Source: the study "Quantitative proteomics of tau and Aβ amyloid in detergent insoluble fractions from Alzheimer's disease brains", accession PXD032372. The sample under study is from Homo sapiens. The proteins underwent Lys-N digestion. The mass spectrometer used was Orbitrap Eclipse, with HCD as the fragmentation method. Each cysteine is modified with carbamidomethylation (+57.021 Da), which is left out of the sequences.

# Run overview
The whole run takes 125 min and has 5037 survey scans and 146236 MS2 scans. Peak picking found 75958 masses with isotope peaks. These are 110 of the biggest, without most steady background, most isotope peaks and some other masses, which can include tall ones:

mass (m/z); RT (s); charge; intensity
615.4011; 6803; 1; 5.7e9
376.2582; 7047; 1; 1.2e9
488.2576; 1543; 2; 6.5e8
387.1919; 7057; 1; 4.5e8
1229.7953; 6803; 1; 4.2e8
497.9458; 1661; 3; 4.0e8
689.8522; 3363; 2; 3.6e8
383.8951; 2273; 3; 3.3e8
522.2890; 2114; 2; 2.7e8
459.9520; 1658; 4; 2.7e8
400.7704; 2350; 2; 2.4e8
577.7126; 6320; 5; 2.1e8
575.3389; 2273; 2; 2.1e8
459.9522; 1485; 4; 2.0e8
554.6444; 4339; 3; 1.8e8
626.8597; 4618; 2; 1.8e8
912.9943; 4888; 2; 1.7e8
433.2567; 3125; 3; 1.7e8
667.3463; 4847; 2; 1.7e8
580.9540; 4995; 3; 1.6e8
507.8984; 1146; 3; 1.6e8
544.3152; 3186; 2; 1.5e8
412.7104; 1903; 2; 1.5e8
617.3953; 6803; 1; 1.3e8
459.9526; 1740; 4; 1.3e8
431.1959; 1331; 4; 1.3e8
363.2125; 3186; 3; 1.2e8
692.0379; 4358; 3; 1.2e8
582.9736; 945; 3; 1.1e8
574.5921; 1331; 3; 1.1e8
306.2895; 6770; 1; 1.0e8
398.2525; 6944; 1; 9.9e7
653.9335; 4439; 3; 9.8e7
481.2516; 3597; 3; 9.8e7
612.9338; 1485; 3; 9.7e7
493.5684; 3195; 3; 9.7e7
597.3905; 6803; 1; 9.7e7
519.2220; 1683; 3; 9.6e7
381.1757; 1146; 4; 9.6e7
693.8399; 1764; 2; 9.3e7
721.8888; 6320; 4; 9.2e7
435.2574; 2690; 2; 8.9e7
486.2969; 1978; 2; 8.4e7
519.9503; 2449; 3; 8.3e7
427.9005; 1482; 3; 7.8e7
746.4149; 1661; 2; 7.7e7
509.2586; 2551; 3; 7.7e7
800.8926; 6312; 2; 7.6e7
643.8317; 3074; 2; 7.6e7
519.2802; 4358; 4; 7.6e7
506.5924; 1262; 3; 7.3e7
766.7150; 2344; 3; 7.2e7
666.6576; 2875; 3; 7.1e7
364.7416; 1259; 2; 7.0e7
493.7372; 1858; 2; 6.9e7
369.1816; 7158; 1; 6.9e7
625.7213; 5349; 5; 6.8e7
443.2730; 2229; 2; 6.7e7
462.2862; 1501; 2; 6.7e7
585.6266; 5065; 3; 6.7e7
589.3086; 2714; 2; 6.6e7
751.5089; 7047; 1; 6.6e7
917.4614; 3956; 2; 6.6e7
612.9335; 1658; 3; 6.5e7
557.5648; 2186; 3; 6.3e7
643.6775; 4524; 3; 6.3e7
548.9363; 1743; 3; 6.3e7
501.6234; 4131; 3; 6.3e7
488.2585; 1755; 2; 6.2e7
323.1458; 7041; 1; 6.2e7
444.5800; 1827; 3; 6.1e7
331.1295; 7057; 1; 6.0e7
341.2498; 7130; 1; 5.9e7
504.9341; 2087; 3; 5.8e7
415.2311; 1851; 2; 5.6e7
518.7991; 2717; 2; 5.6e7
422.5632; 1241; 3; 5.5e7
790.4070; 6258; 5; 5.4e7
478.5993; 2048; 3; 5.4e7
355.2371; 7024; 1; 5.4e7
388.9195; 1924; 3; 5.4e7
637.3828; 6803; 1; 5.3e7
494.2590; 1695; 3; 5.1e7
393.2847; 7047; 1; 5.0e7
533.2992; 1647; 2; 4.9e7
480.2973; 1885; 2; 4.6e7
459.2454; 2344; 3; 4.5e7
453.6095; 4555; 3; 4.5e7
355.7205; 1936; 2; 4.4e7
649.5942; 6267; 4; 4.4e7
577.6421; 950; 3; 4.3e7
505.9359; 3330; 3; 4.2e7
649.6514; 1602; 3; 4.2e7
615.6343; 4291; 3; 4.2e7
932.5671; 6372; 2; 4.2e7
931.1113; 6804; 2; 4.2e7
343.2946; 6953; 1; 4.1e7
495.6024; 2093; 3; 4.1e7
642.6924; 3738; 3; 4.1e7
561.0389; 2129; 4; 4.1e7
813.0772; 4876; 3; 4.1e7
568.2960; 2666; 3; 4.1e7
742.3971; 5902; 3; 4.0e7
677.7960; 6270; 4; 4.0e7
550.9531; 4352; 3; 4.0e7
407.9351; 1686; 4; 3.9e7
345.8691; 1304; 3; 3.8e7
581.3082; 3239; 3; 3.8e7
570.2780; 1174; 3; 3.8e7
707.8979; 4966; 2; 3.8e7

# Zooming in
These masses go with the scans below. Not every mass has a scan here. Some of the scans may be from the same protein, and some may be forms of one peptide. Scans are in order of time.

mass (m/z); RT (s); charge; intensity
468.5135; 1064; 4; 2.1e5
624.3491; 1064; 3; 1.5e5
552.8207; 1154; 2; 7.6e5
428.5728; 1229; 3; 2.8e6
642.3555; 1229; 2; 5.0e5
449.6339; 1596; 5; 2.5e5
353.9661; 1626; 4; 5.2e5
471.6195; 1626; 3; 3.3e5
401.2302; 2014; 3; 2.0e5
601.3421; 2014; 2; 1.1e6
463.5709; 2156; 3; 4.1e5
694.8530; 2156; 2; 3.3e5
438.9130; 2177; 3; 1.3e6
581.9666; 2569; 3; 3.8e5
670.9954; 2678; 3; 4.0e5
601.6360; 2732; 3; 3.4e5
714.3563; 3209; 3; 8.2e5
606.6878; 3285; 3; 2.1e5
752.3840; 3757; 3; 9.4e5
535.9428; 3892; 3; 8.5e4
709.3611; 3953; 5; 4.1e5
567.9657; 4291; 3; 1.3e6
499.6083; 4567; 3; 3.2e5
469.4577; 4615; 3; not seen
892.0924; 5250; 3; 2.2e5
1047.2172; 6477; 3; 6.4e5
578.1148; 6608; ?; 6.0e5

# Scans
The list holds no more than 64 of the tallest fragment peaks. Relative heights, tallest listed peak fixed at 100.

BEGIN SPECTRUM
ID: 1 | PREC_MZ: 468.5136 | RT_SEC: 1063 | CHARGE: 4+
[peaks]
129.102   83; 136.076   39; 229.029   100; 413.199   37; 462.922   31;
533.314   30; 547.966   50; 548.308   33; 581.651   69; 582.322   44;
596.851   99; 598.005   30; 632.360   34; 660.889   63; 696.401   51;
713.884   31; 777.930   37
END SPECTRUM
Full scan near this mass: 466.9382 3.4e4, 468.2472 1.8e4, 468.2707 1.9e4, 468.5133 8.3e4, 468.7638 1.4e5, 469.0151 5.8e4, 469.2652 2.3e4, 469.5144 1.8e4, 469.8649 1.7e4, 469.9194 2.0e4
Assignments: 596.851 = y9^2 | 660.889 = y10^2 +Q | 696.401 = y11^2 +A | 777.930 = y12^2 +Y | 547.966 = y13^3 +S | 581.651 = y14^3 +T | 129.102 = y1-H2O | 136.076 = imm Y
Ranked matches:
#1 KTSYAQHQQVRQIRK, probability 90%

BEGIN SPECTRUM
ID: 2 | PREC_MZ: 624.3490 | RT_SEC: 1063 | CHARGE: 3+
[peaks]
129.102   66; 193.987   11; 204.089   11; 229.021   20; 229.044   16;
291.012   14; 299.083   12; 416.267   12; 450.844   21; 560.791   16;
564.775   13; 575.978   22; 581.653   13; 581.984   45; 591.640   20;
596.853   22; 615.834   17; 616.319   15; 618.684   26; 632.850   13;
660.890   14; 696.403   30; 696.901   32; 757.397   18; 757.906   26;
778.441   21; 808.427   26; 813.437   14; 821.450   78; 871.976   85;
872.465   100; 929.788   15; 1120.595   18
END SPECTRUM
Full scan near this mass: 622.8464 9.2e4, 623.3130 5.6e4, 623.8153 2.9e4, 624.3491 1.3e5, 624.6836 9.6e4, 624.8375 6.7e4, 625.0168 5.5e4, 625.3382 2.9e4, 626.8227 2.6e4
The same neutral mass as scan 1, at another charge and at about the same time. The peaks in common include scan 1's y9^2, y10^2, y11^2 and y14^3.
Assignments: 596.853 = y9^2 | 660.890 = y10^2 +Q | 696.403 = y11^2 +A | 821.450 = y13^2 +SY | 871.976 = y14^2 +T | 581.653 = y14^3 | 129.102 = y1-H2O | 696.901 = y11^2 iso1
Ranked matches:
#1 KTSYAQHQQVRQIRK, probability 90%

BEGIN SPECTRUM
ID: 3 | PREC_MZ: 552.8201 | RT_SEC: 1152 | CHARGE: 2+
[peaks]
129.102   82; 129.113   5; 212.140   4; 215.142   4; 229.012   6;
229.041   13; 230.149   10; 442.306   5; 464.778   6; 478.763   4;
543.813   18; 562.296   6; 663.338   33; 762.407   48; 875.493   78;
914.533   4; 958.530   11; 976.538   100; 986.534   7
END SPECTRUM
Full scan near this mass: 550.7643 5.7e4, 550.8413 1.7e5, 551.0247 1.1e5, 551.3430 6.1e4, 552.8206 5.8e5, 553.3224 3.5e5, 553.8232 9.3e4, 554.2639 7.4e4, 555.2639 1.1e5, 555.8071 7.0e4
Assignments: 562.296 = y5 | 663.338 = y6 +T | 762.407 = y7 +V | 875.493 = y8 +L | 976.538 = y9 +T | 230.149 = b2 +KT | 442.306 = b4 +LV | 464.778 = b8^2 | 958.530 = y9-H2O | 212.140 = b2-H2O | 543.813 = precursor-H2O^2 | 129.113 = imm R
Ranked matches:
#1 KTLVTRTQGT, probability 99%

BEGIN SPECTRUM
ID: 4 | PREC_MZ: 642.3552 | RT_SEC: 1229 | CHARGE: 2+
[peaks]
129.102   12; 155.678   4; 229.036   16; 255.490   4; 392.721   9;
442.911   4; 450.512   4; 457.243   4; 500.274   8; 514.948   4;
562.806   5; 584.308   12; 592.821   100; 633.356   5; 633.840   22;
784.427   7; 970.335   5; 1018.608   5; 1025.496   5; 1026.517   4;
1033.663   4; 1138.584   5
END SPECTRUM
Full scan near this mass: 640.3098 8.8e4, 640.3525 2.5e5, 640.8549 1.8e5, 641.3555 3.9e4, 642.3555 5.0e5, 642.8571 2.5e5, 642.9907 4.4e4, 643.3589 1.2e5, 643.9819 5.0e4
Assignments: 457.243 = y7^2 | 500.274 = b4 | 784.427 = b6 +QR | 392.721 = b6^2 | 1025.496 = y8-NH3 | 1138.584 = y9-NH3 | 633.356 = precursor-H2O^2 | 633.840 = precursor-NH3^2
Ranked matches:
#1 KLEEQRPERV, probability 90%

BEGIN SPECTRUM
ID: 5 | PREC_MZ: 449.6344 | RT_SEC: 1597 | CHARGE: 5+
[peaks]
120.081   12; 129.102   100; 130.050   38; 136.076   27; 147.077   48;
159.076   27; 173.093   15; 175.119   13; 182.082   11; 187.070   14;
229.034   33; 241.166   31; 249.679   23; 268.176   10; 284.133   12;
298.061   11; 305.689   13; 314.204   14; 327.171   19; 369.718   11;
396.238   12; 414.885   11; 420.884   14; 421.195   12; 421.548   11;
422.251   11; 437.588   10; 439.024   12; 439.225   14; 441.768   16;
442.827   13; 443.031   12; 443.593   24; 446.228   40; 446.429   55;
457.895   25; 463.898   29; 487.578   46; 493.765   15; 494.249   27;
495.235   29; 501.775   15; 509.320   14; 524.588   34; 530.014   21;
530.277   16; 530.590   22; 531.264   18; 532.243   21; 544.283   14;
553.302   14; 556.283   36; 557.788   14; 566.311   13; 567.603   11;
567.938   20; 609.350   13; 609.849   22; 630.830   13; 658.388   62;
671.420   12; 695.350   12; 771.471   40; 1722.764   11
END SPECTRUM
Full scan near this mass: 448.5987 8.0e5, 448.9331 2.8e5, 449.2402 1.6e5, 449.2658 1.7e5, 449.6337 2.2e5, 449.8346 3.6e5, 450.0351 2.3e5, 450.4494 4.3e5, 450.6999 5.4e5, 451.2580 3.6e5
Assignments: 175.119 = y1 +R | 501.775 = y9^2 | 566.311 = y10^2 +E | 630.830 = y11^2 +E | 420.884 = y11^3 | 695.350 = y12^2 +E | 463.898 = y12^3 | 487.578 = y13^3 +A | 530.590 = y14^3 +E | 557.788 = y10-NH3^2 | 268.176 = b2-NH3 | 396.238 = b3-NH3 | 509.320 = b4-NH3 | 446.228 = precursor-NH3^5 | 446.429 = precursor-NH3^5 iso1
Ranked matches:
#1 KRQLEEAEEEATRANASRR, probability 90%

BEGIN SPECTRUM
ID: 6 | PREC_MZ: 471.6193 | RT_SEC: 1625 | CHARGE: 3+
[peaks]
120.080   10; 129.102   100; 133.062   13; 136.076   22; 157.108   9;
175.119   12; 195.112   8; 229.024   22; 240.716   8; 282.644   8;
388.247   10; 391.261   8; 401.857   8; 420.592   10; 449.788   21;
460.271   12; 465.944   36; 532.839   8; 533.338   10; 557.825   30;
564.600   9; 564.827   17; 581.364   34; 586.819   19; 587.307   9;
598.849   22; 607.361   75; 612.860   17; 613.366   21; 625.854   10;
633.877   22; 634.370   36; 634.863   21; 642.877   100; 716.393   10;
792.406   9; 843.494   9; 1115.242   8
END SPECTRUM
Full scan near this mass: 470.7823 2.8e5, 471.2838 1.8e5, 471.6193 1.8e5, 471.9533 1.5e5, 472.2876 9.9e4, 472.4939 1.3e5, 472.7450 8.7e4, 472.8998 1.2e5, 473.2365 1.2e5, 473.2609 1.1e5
Assignments: 175.119 = y1 +R | 449.788 = y7^2 | 557.825 = y9^2 +TD | 607.361 = y10^2 +V | 642.877 = y11^2 +A | 157.108 = y1-H2O | 598.849 = y10-NH3^2 | 633.877 = y11-H2O^2 | 634.370 = y11-NH3^2 | 465.944 = precursor-NH3^3
Ranked matches:
#1 KAVTDLLGRRQR, probability 90%

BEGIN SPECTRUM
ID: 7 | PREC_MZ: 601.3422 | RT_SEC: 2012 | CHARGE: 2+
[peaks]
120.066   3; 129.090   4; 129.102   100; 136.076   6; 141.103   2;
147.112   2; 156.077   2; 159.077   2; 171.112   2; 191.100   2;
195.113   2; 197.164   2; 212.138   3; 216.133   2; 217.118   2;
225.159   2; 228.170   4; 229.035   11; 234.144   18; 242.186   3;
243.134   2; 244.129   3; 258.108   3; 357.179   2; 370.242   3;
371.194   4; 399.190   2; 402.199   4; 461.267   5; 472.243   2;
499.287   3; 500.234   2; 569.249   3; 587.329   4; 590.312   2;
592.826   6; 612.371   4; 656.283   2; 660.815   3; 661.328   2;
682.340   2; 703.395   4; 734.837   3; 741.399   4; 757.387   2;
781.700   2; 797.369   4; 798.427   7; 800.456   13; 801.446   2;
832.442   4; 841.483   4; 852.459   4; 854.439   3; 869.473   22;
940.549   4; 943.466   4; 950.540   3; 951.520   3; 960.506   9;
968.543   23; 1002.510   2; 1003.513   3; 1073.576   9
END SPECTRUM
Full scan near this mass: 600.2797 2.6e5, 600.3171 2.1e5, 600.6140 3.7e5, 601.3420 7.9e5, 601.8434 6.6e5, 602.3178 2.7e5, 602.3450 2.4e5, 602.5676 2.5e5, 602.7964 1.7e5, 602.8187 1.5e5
Assignments: 234.144 = y2 +KS | 461.267 = y5 +GAV | 590.312 = y6 +E | 703.395 = y7 +L | 832.442 = y8 +E | 960.506 = y9 +Q | 1073.576 = y10 +L | 242.186 = b2 +KL | 370.242 = b3 +Q | 499.287 = b4 +E | 612.371 = b5 +L | 798.427 = b7 +EG | 869.473 = b8 +A | 968.543 = b9 +V | 216.133 = y2-H2O | 217.118 = y2-NH3 | 943.466 = y9-NH3 | 472.243 = y9-NH3^2 | 225.159 = b2-NH3 | 852.459 = b8-NH3 | 950.540 = b9-H2O | 951.520 = b9-NH3 | 940.549 = a9 | 592.826 = precursor-NH3^2 | 258.108 = internal-EGA | 371.194 = internal-LQE | 500.234 = internal-QELE
Ranked matches:
#1 KLQELEGAVKS, probability 99%

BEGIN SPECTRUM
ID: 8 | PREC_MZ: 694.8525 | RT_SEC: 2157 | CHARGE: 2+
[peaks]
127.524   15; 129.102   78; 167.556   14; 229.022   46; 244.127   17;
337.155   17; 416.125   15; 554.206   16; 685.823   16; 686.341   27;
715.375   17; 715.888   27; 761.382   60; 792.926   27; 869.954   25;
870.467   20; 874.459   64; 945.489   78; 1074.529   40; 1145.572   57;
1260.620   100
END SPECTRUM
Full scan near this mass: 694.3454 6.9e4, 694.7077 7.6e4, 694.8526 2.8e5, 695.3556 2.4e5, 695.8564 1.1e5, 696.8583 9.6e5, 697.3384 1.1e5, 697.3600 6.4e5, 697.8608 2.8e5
Assignments: 761.382 = y6 | 874.459 = y7 +L | 945.489 = y8 +A | 1074.529 = y9 +E | 1145.572 = y10 +A | 1260.620 = y11 +D | 244.127 = b2 +KD | 715.375 = b7 | 686.341 = precursor-NH3^2
Ranked matches:
#1 KDAEALSQRLEE, probability 99%

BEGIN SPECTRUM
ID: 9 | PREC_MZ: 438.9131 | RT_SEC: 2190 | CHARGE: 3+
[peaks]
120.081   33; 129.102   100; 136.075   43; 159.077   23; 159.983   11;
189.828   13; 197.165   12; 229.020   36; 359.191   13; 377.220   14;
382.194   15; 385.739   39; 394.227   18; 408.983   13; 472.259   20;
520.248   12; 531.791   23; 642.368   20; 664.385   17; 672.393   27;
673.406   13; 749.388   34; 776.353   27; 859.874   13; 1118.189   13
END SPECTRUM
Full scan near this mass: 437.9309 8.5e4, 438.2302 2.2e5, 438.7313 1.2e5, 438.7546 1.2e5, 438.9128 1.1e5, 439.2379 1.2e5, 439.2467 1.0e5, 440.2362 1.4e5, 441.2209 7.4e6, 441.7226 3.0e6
Assignments: no ion series assigned
Ranked matches: no reliable match

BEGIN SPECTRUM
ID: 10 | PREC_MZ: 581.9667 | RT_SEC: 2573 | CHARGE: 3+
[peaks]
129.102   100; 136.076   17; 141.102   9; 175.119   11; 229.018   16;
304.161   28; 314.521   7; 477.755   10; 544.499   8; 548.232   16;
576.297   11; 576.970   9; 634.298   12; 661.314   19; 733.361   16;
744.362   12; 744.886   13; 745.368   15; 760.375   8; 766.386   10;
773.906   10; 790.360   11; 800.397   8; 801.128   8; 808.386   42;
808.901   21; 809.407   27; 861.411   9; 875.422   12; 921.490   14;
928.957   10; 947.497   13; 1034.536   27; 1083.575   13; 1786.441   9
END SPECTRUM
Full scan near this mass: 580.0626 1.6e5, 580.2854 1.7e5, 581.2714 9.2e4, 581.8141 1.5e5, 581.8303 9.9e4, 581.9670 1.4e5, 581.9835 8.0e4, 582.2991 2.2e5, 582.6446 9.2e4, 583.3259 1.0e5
Assignments: 175.119 = y1 +R | 304.161 = y2 +E | 548.232 = y4 +ED | 661.314 = y5 +L | 790.360 = y6 +E | 861.411 = y7 +A | 744.362 = y12^2 | 808.386 = y13^2 +Q | 1083.575 = b9 | 576.297 = precursor-NH3^3
Ranked matches:
#1 KQVRELEAELEDER, probability 99%

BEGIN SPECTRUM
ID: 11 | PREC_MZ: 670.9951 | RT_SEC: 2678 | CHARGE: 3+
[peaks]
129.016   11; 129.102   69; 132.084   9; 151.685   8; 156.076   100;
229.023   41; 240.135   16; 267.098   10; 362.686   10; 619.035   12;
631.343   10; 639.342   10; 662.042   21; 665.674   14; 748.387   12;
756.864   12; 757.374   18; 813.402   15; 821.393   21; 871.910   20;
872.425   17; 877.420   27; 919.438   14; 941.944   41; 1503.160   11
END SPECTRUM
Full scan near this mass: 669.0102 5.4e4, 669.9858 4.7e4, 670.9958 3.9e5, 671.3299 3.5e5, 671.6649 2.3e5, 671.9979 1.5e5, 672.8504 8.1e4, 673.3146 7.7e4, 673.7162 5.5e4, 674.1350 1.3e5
Assignments: 156.076 = y1 +H | 748.387 = y14^2 | 877.420 = y16^2 +EE | 941.944 = y17^2 +E | 757.374 = b6 | 756.864 = b14^2 | 821.393 = b15^2 +E | 871.910 = b16^2 +T | 240.135 = b2-H2O | 919.438 = b17-H2O^2
Ranked matches:
#1 KEEELQGALARGDDETLH, probability 90%

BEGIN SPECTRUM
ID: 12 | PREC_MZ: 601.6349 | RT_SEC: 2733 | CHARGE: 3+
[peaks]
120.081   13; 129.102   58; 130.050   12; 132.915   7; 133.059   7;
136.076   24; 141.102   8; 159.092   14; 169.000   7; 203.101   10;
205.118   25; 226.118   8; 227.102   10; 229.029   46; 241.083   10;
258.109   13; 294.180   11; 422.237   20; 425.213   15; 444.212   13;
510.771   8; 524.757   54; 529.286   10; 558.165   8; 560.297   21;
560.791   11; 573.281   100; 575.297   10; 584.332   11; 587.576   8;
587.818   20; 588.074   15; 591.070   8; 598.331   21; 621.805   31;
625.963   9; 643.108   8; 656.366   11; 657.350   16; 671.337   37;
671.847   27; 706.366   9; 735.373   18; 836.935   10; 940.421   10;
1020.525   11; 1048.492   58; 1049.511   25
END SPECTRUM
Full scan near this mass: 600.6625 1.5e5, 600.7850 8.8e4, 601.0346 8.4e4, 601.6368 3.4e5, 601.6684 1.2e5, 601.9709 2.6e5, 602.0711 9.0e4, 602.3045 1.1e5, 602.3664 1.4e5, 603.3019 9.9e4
Assignments: 205.118 = y2 +SV | 1048.492 = b9 | 524.757 = b9^2 | 573.281 = b10^2 +P | 621.805 = b11^2 +P | 671.337 = b12^2 +V | 735.373 = b13^2 +Q | 444.212 = y4-H2O | 294.180 = internal-PPV | 422.237 = internal-PPVQ | 136.076 = imm Y
Ranked matches:
#1 KVERADGYEPPVQESV, probability 90%

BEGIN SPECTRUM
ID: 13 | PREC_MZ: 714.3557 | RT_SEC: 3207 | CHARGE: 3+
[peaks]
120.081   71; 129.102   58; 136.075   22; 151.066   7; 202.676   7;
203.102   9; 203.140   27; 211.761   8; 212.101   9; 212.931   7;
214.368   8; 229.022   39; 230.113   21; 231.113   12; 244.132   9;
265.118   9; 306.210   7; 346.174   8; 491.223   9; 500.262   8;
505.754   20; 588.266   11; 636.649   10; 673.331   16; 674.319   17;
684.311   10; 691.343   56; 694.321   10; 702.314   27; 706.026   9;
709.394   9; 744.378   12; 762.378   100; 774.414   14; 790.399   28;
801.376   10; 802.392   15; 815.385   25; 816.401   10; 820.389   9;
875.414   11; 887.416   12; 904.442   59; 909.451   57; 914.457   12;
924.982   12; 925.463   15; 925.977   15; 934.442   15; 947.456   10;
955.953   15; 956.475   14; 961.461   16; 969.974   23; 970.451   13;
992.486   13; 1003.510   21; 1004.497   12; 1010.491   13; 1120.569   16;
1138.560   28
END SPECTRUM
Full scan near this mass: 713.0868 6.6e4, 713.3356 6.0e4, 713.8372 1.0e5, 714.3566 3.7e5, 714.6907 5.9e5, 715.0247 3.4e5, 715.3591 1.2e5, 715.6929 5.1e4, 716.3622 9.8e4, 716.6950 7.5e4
Assignments: 203.140 = y2 +LA | 790.399 = y8 | 904.442 = y9 +N | 1003.510 = y10 +V | 956.475 = y18^2 | 491.223 = b4 | 691.343 = b6 +TV | 346.174 = b6^2 | 762.378 = b7 +A | 909.451 = b8 +F | 1010.491 = b9 +T | 505.754 = b9^2 | 1138.560 = b10 +Q | 934.442 = b17^2 | 969.974 = b18^2 +A | 887.416 = y9-NH3 | 947.456 = y18-H2O^2 | 673.331 = b6-H2O | 674.319 = b6-NH3 | 744.378 = b7-H2O | 992.486 = b9-H2O | 961.461 = b18-NH3^2 | 203.102 = internal-TT | 230.113 = internal-TQ | 244.132 = internal-DK | 120.081 = imm F
Ranked matches:
#1 KTCTTVAFTQVNSEDKGALA, probability 99%

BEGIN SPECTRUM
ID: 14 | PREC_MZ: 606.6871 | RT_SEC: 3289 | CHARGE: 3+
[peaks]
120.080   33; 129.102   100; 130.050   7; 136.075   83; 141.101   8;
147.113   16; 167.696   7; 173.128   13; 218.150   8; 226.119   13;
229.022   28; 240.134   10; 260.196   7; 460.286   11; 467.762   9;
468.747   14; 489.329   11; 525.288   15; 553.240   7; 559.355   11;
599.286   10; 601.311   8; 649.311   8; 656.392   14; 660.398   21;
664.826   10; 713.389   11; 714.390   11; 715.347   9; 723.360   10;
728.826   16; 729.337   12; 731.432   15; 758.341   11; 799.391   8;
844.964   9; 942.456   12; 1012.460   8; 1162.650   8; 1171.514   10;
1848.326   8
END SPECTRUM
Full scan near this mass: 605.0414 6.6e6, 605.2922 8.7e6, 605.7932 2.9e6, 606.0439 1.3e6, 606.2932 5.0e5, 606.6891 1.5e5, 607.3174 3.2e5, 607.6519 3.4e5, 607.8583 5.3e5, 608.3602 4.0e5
Assignments: 218.150 = y2 +KA | 656.392 = y6 | 468.747 = b8^2 | 525.288 = b9^2 +L | 1162.650 = b10 +I
Ranked matches:
#1 KTLAEHQQLIPLVEKA, probability 90%

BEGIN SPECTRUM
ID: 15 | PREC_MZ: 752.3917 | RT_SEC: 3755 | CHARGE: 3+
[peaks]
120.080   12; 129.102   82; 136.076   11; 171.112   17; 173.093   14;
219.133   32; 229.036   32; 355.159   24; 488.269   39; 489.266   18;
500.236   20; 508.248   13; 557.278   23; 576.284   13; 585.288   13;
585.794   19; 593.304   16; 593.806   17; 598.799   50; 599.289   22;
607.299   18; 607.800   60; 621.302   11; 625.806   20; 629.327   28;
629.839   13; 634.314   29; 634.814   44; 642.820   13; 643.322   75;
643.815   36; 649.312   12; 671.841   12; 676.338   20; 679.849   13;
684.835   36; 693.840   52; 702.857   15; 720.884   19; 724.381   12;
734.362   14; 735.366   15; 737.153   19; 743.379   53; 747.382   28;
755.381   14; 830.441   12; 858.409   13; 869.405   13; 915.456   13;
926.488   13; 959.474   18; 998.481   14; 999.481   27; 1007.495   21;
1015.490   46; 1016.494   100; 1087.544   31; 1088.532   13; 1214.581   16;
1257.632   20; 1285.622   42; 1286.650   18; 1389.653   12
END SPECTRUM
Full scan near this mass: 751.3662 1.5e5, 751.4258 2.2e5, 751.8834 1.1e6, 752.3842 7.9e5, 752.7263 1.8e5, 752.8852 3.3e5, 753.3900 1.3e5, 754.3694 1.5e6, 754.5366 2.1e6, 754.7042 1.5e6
Assignments: 830.441 = y8 | 959.474 = y9 +E | 1087.544 = y10 +Q | 858.409 = y15^2 | 1007.495 = y18^2 +GQL | 926.488 = b8 | 998.481 = y18-H2O^2
Ranked matches:
#1 KIGQLEEQLEQEAKERAAAN, probability 90%

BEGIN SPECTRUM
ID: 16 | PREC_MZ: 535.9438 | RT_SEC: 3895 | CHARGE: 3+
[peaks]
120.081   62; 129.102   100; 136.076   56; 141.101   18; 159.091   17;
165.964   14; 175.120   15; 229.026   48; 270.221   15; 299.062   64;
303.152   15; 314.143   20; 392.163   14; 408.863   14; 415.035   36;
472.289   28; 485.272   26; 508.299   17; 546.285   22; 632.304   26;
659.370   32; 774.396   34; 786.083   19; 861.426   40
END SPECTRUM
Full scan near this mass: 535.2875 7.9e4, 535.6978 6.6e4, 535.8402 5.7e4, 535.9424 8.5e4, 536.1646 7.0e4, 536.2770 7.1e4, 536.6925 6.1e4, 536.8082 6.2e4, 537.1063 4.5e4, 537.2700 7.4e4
Assignments: 546.285 = y4 | 659.370 = y5 +L | 774.396 = y6 +D | 861.426 = y7 +S | 485.272 = b4 | 632.304 = b5 +M(+15.99) | 120.081 = b2-H2O^2
Ranked matches:
#1 KQEVM(+15.99)ISDLEERL, probability 99%

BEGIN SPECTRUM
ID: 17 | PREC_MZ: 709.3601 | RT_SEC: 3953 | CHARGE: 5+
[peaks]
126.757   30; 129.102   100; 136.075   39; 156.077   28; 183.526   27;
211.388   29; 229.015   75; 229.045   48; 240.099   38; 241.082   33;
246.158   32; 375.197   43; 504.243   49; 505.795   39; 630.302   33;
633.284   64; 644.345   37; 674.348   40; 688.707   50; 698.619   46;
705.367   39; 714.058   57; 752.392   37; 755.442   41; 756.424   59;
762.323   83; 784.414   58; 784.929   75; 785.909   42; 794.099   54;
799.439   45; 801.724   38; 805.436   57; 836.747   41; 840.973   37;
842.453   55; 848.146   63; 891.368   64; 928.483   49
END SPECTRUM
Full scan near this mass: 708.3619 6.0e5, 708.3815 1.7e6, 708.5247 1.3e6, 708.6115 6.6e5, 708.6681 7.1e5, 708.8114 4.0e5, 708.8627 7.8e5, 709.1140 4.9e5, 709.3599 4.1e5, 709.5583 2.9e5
Assignments: 246.158 = y2 +AR | 375.197 = y3 +E | 504.243 = y4 +E | 633.284 = y5 +E | 762.323 = y6 +E | 891.368 = y7 +E | 756.424 = b19^3 | 799.439 = b20^3 +E
Ranked matches:
#1 KLNLSSRIRQLEEEKNSLQEQQEEEEEAR, probability 90%

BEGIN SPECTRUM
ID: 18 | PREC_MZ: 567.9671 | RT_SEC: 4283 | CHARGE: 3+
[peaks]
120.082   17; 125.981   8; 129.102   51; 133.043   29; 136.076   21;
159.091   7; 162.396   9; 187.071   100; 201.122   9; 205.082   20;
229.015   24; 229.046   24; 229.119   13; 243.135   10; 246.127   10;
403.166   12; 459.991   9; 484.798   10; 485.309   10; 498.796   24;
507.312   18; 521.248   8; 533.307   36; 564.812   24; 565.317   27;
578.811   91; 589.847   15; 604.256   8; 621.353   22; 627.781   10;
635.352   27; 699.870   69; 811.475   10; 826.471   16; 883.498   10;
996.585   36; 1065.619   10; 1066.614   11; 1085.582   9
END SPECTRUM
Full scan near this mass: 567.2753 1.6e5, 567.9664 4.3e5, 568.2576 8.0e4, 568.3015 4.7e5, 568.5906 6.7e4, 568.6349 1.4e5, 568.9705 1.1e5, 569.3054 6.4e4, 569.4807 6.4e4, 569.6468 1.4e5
Assignments: 205.082 = y2 +EG | 826.471 = b7 | 883.498 = b8 +G | 996.585 = b9 +L | 498.796 = b9^2 | 578.811 = b10^2 +C | 635.352 = b11^2 +L | 699.870 = b12^2 +E | 187.071 = y2-H2O | 201.122 = internal-EV-CO | 229.119 = internal-EV | 243.135 = internal-EI | 403.166 = internal-CLE | 133.043 = imm C(cam)
Ranked matches:
#1 KIREIADGLCLEVEG, probability 99%

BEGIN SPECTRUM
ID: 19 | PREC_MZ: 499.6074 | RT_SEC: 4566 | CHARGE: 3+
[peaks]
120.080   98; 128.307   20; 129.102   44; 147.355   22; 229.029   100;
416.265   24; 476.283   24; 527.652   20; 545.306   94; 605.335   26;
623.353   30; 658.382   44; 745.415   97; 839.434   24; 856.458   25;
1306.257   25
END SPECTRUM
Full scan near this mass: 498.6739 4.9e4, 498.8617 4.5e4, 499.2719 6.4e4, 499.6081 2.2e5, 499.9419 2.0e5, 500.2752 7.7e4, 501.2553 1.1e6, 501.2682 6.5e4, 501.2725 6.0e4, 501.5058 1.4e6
Assignments: 416.265 = y3 +RQL | 545.306 = y4 +E | 658.382 = y5 +L | 745.415 = y6 +S | 476.283 = b4 | 623.353 = b5 +F | 839.434 = b7 +ES | 856.458 = y7-H2O | 605.335 = b5-H2O | 120.080 = imm F
Ranked matches:
#1 KTVFFESLERQL, probability 99%

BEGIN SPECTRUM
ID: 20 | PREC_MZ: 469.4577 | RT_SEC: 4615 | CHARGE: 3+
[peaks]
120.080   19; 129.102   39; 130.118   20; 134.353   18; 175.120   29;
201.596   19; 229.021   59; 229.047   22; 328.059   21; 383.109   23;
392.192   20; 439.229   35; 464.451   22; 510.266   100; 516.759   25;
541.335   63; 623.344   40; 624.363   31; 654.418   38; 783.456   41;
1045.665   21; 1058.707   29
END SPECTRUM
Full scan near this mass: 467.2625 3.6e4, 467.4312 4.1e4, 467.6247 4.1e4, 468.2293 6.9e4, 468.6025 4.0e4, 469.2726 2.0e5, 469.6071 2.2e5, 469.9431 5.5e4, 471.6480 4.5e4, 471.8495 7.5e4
Assignments: no ion series assigned
Ranked matches: unassigned
Part of the spectrum fits: KLALDIEIATYR (3+, m/z 469.27): 175.120 = y1 | 439.229 = y3 | 510.266 = y4 | 541.335 = b5 | 654.418 = b6 | 783.456 = b7

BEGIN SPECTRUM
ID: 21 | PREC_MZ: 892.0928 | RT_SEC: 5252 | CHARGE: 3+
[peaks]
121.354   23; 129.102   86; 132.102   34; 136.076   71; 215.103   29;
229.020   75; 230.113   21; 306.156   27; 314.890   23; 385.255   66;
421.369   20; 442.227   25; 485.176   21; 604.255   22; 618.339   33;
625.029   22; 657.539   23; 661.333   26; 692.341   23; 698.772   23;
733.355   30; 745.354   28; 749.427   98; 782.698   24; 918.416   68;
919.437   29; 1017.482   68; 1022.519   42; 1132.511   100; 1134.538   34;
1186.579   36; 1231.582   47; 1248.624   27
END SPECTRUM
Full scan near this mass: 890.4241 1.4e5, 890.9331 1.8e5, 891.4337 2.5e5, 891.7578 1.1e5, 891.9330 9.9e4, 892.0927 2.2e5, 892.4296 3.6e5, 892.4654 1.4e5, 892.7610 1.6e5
Assignments: 132.102 = y1 +L | 749.427 = y8 | 1022.519 = y11 +SAD | 918.416 = b8 | 1017.482 = b9 +V | 1132.511 = b10 +D | 1231.582 = b11 +V | 215.103 = internal-VD | 306.156 = internal-PHA | 442.227 = internal-VDVQ | 136.076 = imm Y
Ranked matches:
#1 KAALDCCVVDVQEYSADPHAIAGAL with an M+1 precursor, probability 90%

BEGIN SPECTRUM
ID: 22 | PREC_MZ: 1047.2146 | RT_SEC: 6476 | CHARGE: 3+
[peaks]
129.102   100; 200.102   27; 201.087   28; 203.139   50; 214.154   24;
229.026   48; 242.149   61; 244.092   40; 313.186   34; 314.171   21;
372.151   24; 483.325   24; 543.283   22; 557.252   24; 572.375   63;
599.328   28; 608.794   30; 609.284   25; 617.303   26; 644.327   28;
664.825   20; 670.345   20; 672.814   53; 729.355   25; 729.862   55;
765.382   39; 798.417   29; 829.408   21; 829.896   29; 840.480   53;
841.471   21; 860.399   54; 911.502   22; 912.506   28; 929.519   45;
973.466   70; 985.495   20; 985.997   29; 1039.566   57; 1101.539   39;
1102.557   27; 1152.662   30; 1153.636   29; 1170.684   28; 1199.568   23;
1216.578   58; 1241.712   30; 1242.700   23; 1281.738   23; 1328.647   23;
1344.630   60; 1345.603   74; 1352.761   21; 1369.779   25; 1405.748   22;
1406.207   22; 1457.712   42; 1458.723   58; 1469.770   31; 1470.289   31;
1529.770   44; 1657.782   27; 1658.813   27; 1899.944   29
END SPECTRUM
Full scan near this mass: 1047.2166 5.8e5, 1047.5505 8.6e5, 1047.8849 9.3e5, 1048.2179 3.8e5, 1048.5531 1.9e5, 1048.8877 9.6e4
Assignments: 203.139 = y2 +LA | 572.375 = y5 +KLQ | 929.519 = y8 +DEL | 1170.684 = y10 +QI | 1241.712 = y11 +A | 1369.779 = y12 +Q | 543.283 = b5 | 644.327 = b6 +T | 860.399 = b8 +TD | 973.466 = b9 +L | 1101.539 = b10 +Q | 1216.578 = b11 +D | 608.794 = b11^2 | 1344.630 = b12 +Q | 672.814 = b12^2 | 1457.712 = b13 +I | 729.355 = b13^2 | 1657.782 = b15 +AE | 829.408 = b15^2 | 985.495 = b18^2 +LQA | 313.186 = y3-H2O | 314.171 = y3-NH3 | 911.502 = y8-H2O | 912.506 = y8-NH3 | 1152.662 = y10-H2O | 1153.636 = y10-NH3 | 1352.761 = y12-NH3 | 200.102 = internal-QA | 201.087 = internal-AE | 214.154 = internal-LQ-CO | 242.149 = internal-LQ | 244.092 = internal-QD | 372.151 = internal-QDQ | 985.997 = b18^2 iso1 | 1458.723 = b13 iso1
Ranked matches:
#1 KLDGETTDLQDQIAELQAQIDELKLQLA, probability 99%

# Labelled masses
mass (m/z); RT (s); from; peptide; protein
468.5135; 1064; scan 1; KTSYAQHQQVRQIRK; RPS3A
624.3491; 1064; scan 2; KTSYAQHQQVRQIRK; RPS3A
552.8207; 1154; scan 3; KTLVTRTQGT; RPS3A
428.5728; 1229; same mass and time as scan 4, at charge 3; KLEEQRPERV; TPT1 (or a close relative)
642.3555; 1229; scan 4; KLEEQRPERV; TPT1 (or a close relative)
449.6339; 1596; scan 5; KRQLEEAEEEATRANASRR; MYH10
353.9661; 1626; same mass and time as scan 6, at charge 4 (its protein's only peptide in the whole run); KAVTDLLGRRQR; WASL (rests on one peptide)
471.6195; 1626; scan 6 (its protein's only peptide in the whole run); KAVTDLLGRRQR; WASL (rests on one peptide)
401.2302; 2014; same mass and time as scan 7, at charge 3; KLQELEGAVKS; MYH10
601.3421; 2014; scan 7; KLQELEGAVKS; MYH10
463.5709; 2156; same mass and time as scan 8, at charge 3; KDAEALSQRLEE; MYH10
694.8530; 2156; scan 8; KDAEALSQRLEE; MYH10
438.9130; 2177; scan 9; unknown; -
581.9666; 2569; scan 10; KQVRELEAELEDER; MYH10
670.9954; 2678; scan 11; KEEELQGALARGDDETLH; MYH10
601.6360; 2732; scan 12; KVERADGYEPPVQESV; RPS3A
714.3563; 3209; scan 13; KTCTTVAFTQVNSEDKGALA; RPL7A
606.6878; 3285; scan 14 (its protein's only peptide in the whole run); KTLAEHQQLIPLVEKA; UCHL5 (rests on one peptide)
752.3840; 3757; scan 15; KIGQLEEQLEQEAKERAAAN; MYH10
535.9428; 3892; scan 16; KQEVM(+15.99)ISDLEERL; MYH10
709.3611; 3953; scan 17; KLNLSSRIRQLEEEKNSLQEQQEEEEEAR; MYH10
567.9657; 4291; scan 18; KIREIADGLCLEVEG; TPT1
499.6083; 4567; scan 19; KTVFFESLERQL; UBA6
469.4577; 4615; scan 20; unknown; -
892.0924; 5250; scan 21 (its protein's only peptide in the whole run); KAALDCCVVDVQEYSADPHAIAGAL with an M+1 precursor; ARHGAP44 (rests on one peptide)
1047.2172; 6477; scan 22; KLDGETTDLQDQIAELQAQIDELKLQLA; MYH10
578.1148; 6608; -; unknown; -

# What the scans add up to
- Scans 1, 2, 3 and 12: 3 peptides of Small ribosomal subunit protein eS1 (RPS3A, P61247). These scans cover residues 46-55, 152-166 and 249-264 of its 264 residues.
- Scans 4 and 18: 2 peptides of Translationally-controlled tumor protein (TPT1, P13693). These scans cover residues 19-33 and 102-111 of its 172 residues. 1 of the peptides could also come from a close relative.
- Scans 5, 7, 8, 10, 11, 15, 16, 17 and 22: 9 peptides of Myosin-10 (MYH10, P35580). These scans cover residues 1031-1043, 1059-1086, 1088-1105, 1331-1359, 1399-1410, 1596-1609, 1800-1810, 1822-1841 and 1883-1901 of its 1976 residues.